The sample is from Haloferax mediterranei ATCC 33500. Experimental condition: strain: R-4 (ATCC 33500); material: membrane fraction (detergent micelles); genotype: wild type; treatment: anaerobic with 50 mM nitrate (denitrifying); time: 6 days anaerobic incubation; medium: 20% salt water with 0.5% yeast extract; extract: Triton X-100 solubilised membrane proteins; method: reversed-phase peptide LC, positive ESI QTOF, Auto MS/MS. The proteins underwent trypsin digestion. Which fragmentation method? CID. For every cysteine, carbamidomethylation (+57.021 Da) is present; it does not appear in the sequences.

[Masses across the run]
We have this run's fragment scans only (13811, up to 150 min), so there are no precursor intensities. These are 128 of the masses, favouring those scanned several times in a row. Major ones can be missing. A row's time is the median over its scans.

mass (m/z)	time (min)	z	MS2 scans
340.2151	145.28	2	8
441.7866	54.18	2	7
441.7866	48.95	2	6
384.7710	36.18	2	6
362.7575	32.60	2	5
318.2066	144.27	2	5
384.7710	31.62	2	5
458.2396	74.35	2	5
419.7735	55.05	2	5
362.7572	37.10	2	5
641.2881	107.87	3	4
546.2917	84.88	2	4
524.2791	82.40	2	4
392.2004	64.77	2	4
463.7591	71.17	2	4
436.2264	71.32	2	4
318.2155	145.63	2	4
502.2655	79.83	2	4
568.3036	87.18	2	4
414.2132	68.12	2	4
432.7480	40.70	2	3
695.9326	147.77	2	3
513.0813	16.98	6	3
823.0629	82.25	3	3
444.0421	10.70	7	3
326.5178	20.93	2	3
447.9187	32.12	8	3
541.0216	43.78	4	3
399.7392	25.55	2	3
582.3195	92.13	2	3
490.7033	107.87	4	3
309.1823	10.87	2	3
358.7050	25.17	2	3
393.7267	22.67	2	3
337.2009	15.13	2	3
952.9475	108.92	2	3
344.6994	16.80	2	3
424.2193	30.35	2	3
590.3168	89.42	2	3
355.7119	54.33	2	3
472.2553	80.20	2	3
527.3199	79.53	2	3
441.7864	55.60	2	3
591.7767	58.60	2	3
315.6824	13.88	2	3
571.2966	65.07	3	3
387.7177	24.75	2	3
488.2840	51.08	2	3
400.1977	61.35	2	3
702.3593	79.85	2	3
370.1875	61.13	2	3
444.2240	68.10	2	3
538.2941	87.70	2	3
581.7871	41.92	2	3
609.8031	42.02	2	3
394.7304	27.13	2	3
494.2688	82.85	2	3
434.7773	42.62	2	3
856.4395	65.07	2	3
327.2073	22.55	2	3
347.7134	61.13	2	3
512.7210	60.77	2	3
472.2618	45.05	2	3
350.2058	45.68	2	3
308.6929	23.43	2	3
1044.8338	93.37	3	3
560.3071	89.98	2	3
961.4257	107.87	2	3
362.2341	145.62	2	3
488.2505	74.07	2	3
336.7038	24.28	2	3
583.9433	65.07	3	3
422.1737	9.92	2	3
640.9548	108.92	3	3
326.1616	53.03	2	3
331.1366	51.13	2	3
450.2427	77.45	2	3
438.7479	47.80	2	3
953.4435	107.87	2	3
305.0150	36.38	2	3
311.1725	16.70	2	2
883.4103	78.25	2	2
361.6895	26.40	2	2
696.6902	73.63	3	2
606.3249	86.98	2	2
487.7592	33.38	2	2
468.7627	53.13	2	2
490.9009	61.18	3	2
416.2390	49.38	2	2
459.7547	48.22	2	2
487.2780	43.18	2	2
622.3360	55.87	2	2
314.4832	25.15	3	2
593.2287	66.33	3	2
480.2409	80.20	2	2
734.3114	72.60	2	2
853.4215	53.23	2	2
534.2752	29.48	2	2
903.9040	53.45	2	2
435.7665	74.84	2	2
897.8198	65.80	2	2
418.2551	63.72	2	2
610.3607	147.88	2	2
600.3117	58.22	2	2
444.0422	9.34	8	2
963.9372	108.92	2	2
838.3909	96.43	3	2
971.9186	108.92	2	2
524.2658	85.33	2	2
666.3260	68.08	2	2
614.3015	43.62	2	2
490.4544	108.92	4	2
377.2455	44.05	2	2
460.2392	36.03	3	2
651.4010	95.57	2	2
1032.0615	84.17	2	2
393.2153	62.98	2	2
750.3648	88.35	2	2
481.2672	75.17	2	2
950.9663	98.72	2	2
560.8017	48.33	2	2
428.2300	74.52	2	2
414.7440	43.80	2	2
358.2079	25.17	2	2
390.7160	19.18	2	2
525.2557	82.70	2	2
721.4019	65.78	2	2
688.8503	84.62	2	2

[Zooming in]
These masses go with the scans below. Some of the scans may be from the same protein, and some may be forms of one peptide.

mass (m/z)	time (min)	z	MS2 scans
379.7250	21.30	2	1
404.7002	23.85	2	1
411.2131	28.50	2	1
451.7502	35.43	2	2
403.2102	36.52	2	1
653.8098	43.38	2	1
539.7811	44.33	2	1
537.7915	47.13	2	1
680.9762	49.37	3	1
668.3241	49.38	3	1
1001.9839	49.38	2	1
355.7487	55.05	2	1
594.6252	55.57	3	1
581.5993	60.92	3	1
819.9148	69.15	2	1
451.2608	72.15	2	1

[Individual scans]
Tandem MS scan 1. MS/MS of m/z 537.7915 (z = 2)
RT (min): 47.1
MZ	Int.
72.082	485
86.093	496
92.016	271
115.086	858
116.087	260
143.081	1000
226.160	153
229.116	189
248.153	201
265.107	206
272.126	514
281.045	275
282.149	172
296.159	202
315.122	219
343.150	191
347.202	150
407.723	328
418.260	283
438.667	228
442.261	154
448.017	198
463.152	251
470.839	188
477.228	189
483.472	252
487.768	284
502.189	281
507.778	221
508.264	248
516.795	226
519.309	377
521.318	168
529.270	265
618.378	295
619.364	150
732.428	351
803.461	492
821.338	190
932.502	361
Peak assignments: 418.260 -> y4; 519.309 -> y5; 618.378 -> y6; 732.428 -> y7; 803.461 -> y8; 932.502 -> y9; 143.081 -> b1; 272.126 -> b2; 115.086 -> a1; 529.270 -> precursor-NH3++; 72.082 -> V immonium
Potential peptides:
* (carb)-VEANVTAVTK, probability 80%

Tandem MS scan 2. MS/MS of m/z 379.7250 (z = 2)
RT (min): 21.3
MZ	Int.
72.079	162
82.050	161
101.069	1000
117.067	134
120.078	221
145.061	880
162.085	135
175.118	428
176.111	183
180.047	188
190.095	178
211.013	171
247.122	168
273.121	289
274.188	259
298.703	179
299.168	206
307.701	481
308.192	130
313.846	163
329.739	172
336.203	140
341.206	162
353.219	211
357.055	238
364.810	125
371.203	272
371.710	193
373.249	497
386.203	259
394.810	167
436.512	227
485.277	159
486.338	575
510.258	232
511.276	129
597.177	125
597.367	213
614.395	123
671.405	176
Peak assignments: 175.118 -> y1; 274.188 -> y2; 373.249 -> y3; 486.338 -> y4; 614.395 -> y5; 307.701 -> y5++; 145.061 -> b2; 273.121 -> b3; 386.203 -> b4; 485.277 -> b5; 597.367 -> y5-NH3; 117.067 -> a2; 299.168 -> GQL internal; 72.079 -> V immonium
Potential peptides:
* SGQLVVR, probability 90%

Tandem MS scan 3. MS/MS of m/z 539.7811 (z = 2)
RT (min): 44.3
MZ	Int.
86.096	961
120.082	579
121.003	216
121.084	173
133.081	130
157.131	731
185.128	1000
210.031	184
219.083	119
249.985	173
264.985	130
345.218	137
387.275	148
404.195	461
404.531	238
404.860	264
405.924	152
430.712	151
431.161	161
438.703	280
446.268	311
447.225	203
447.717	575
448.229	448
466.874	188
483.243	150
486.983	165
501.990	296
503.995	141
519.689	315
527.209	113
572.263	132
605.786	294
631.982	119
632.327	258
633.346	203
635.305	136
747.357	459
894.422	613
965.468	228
Peak assignments: 345.218 -> y3; 446.268 -> y4; 632.327 -> y6; 747.357 -> y7; 894.422 -> y8; 447.717 -> y8++; 965.468 -> y9; 483.243 -> y9++; 185.128 -> b2; 447.225 -> b4; 438.703 -> y8-H2O++; 157.131 -> a2; 86.096 -> L/I immonium; 120.082 -> F immonium
Potential peptides:
* LAFDGETAVR, probability 99%

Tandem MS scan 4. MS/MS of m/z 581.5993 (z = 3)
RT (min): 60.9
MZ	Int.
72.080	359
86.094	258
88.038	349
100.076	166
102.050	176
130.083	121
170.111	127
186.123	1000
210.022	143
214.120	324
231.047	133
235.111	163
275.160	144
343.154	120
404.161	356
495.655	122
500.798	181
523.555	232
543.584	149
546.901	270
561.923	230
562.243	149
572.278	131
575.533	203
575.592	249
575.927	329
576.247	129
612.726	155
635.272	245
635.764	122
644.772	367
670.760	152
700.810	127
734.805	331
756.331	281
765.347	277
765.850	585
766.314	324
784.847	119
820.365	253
Peak assignments: none made
Potential peptides: not identified

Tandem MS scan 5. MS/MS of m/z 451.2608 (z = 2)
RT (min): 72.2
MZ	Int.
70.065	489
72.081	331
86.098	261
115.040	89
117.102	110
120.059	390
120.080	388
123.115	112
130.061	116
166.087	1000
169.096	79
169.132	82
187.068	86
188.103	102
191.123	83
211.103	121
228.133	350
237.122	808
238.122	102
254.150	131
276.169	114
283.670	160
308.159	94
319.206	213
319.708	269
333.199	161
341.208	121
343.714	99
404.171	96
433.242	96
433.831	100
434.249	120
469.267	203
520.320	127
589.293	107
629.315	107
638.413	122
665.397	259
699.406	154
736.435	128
Peak assignments: 166.087 -> y1; 237.122 -> y2; 433.242 -> y4; 228.133 -> b2; 665.397 -> b6; 736.435 -> b7; 70.065 -> P immonium; 72.081 -> V immonium; 86.098 -> L/I immonium; 120.080 -> F immonium
Potential peptides:
* VQLQPVAF, probability 95%

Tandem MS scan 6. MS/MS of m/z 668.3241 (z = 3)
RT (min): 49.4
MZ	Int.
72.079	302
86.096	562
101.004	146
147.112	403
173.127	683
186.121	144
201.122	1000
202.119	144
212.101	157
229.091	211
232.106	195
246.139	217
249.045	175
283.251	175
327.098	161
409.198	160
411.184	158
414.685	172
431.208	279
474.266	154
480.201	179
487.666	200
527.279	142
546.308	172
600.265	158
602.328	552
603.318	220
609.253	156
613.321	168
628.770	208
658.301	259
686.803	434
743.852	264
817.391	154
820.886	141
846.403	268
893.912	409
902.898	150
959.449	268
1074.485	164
Peak assignments: 147.112 -> y1; 474.266 -> y4; 602.328 -> y6; 959.449 -> y9; 201.122 -> b2; 817.391 -> b8; 613.321 -> b6-H2O; 173.127 -> a2; 229.091 -> NN internal; 72.079 -> V immonium; 86.096 -> L/I immonium
Potential peptides:
* TVESTLGELNNDQGANNVK, probability 90%

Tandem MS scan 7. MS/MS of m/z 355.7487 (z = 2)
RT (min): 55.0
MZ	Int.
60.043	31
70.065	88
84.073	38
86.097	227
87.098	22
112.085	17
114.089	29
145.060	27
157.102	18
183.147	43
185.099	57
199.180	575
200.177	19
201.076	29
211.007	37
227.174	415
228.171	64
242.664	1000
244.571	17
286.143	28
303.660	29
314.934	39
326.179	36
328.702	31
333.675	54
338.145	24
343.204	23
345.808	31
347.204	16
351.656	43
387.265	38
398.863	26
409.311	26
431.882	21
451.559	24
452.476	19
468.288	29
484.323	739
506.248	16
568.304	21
Peak assignments: none made
Potential peptides: no peptide assigned

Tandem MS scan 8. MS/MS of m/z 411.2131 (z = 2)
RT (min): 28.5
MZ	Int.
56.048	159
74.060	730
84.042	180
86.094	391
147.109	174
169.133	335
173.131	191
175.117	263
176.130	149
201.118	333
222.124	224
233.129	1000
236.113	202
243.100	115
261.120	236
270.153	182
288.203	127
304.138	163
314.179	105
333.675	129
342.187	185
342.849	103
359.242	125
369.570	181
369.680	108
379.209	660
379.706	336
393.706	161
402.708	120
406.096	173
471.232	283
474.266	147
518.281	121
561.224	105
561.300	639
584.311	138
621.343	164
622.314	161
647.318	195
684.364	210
Peak assignments: 175.117 -> y1; 288.203 -> y2; 359.242 -> y3; 474.266 -> y4; 561.300 -> y5; 647.318 -> b6; 233.129 -> a2; 86.094 -> L/I immonium
Potential peptides:
* M(ox)LSDALR, probability 99%

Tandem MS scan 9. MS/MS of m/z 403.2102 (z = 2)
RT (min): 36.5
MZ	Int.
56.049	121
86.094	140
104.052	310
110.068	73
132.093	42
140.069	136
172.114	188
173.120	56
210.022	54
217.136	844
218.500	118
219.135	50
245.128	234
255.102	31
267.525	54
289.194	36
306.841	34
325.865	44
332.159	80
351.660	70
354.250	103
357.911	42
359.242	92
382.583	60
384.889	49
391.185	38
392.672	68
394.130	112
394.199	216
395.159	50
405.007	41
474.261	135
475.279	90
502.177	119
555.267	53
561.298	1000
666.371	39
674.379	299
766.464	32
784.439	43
Against scan 8, this peptide measures about 16.01 Da lighter. Shared peaks include scan 8's y3, y4 and y5.
Peak assignments: 359.242 -> y3; 474.261 -> y4; 561.298 -> y5; 674.379 -> y6; 245.128 -> b2; 332.159 -> b3; 217.136 -> a2; 394.199 -> precursor-H2O++; 86.094 -> L/I immonium; 104.052 -> M immonium
Potential peptides:
* MLSDALR, probability 85%

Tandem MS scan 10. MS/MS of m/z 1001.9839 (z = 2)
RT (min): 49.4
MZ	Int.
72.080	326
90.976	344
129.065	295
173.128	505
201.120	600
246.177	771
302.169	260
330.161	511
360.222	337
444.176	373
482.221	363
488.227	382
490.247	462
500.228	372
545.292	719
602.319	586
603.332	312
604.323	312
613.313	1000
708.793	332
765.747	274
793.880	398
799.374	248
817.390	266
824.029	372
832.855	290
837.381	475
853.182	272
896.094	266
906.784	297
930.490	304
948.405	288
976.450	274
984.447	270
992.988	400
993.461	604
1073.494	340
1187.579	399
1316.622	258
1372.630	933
Same neutral mass as scan 6, at another charge and at about the same time. Recurring here: scan 6's b2, b8 and y6.
Peak assignments: 246.177 -> y2; 360.222 -> y3; 545.292 -> y5; 602.319 -> y6; 1073.494 -> y10; 1372.630 -> y13; 793.880 -> y15++; 201.120 -> b2; 330.161 -> b3; 817.390 -> b8; 930.490 -> b9; 500.228 -> b5-H2O; 613.313 -> b6-H2O; 799.374 -> b8-H2O; 173.128 -> a2; 302.169 -> a3; 992.988 -> precursor-H2O++; 993.461 -> precursor-NH3++; 129.065 -> GA internal; 72.080 -> V immonium
Potential peptides:
* TVESTLGELNNDQGANNVK, probability 99%

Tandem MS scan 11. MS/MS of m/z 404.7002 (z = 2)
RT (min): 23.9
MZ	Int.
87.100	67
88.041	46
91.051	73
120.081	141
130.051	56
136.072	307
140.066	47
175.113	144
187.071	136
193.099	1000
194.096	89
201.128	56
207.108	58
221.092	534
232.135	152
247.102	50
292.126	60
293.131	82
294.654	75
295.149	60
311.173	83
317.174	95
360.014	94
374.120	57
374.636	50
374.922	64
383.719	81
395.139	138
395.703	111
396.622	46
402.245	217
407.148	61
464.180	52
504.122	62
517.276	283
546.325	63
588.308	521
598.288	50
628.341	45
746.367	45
Peak assignments: 402.245 -> y4; 517.276 -> y5; 588.308 -> y6; 294.654 -> y6++; 221.092 -> b2; 292.126 -> b3; 464.180 -> b5; 193.099 -> a2; 395.703 -> precursor-H2O++; 187.071 -> AD internal
Potential peptides:
* GYADGLGR, probability 95%

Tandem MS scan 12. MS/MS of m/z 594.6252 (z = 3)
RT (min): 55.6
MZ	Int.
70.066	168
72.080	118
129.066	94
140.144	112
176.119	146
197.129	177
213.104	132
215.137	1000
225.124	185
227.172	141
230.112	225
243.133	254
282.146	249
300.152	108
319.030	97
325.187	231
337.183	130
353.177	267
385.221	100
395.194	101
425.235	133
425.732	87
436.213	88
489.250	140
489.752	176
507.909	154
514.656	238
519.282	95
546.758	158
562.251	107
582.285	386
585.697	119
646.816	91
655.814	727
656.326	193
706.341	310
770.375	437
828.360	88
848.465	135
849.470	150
Peak assignments: 395.194 -> y3; 848.465 -> y7; 489.250 -> y8++; 546.758 -> y9++; 582.285 -> y10++; 655.814 -> y11++; 706.341 -> y12++; 770.375 -> y14++; 243.133 -> b2; 300.152 -> b3; 646.816 -> y11-H2O++; 225.124 -> b2-H2O; 282.146 -> b3-H2O; 353.177 -> b4-H2O; 215.137 -> a2; 129.066 -> GA internal; 230.112 -> GAT internal; 70.066 -> P immonium; 72.080 -> V immonium
Potential peptides:
* ELGATFADEPEKVYGR, probability 90%

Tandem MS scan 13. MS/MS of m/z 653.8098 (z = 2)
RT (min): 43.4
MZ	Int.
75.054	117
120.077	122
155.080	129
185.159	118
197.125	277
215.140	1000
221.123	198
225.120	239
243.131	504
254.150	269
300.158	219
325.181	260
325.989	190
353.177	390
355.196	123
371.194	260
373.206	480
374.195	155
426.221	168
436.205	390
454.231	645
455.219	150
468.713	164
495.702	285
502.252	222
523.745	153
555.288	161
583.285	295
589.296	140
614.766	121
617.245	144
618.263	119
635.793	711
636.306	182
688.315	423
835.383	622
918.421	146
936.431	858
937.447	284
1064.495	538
Compared with scan 12, the neutral mass is about 475.25 Da lighter. Recurring here: that scan's b2 and b3. Moved by the same mass, divided by the ion's charge: that scan's y7 to 373.206 (y3 here), y12++ to 468.713 (y8++ here).
Peak assignments: 373.206 -> y3; 502.252 -> y4; 688.315 -> y6; 835.383 -> y7; 936.431 -> y8; 468.713 -> y8++; 1064.495 -> y10; 589.296 -> y11++; 243.131 -> b2; 300.158 -> b3; 371.194 -> b4; 355.196 -> y3-H2O; 918.421 -> y8-H2O; 523.745 -> y10-H2O++; 225.120 -> b2-H2O; 353.177 -> b4-H2O; 454.231 -> b5-H2O; 215.140 -> a2
Potential peptides:
* ELGATFADEPEK, probability 99%

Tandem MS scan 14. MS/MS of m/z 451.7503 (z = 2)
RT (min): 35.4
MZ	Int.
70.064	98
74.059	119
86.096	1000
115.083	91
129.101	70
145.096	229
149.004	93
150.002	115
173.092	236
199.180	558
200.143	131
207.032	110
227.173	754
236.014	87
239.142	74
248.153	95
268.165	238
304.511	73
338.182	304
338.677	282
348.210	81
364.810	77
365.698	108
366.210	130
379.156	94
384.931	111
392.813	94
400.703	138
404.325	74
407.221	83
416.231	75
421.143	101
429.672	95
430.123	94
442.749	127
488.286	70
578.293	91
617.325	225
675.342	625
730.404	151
Peak assignments: 488.286 -> y4; 617.325 -> y5; 730.404 -> y6; 416.231 -> y7++; 173.092 -> b2; 407.221 -> y7-H2O++; 268.165 -> b3-H2O; 145.096 -> a2; 442.749 -> precursor-H2O++; 74.059 -> T immonium; 86.096 -> L/I immonium
Potential peptides:
* ATLEEAIR, probability 80%

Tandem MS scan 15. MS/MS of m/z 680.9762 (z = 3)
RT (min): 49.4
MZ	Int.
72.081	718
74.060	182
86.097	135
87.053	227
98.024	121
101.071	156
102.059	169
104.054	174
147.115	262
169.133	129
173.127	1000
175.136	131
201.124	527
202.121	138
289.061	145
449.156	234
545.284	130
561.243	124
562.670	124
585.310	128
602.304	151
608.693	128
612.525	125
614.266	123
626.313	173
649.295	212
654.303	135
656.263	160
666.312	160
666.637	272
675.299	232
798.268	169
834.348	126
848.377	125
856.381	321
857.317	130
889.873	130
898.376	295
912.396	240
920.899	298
Peak assignments: none made
Potential peptides: no peptide assigned

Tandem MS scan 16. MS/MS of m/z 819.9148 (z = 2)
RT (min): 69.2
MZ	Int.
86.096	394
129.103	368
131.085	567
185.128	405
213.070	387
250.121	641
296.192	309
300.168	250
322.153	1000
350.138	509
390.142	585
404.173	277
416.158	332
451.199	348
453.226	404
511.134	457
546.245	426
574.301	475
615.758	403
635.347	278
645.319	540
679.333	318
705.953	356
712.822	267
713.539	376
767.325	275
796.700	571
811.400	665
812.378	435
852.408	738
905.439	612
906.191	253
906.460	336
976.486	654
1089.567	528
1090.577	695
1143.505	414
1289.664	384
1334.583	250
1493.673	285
Peak assignments: 905.439 -> y7; 453.226 -> y7++; 976.486 -> y8; 1089.567 -> y9; 1289.664 -> y11; 451.199 -> b3; 129.103 -> y1-H2O; 322.153 -> a2; 811.400 -> precursor-NH3++; 86.096 -> L/I immonium; 1090.577 -> y9 isotope
Potential peptides:
* WYTVIAPENFDRK, probability 90%

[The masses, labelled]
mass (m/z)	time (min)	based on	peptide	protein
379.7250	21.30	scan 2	SGQLVVR	DUF4349 domain-containing protein (I3R564)
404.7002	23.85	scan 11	GYADGLGR	DUF4013 domain-containing protein (I3R8I5)
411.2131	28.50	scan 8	M(ox)LSDALR	DUF4013 domain-containing protein (I3R8I5)
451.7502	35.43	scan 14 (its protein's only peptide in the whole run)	ATLEEAIR (uncertain)	Universal stress protein (I3R817), if the peptide is right (rests on one peptide)
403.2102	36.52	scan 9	MLSDALR	DUF4013 domain-containing protein (I3R8I5)
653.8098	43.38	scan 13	ELGATFADEPEK	rps3AR
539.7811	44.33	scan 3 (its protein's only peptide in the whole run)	LAFDGETAVR	Membrane protein (I3R4T5) (rests on one peptide)
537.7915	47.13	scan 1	(carb)-VEANVTAVTK (uncertain)	rps3AR, if the peptide is right
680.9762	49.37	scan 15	unlabelled	-
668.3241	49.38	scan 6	TVESTLGELNNDQGANNVK	rps3AR
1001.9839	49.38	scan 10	TVESTLGELNNDQGANNVK	rps3AR
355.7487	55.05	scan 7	unlabelled	-
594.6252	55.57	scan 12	ELGATFADEPEKVYGR	rps3AR
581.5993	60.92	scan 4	unlabelled	-
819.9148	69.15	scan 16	WYTVIAPENFDRK	rps3AR
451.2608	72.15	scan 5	VQLQPVAF	rps3AR

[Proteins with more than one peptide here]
- Scans 5, 6, 10, 12, 13 and 16: 5 peptides of Small ribosomal subunit protein eS1 (rps3AR, I3R3R3). These scans cover residues 15-62 and 114-121 of its 218 residues. Scan 1 may belong here too.
- Scans 8, 9 and 11: 2 peptides of DUF4013 domain-containing protein (HFX_2875, I3R8I5). These scans cover residues 1-7 and 236-243 of its 247 residues.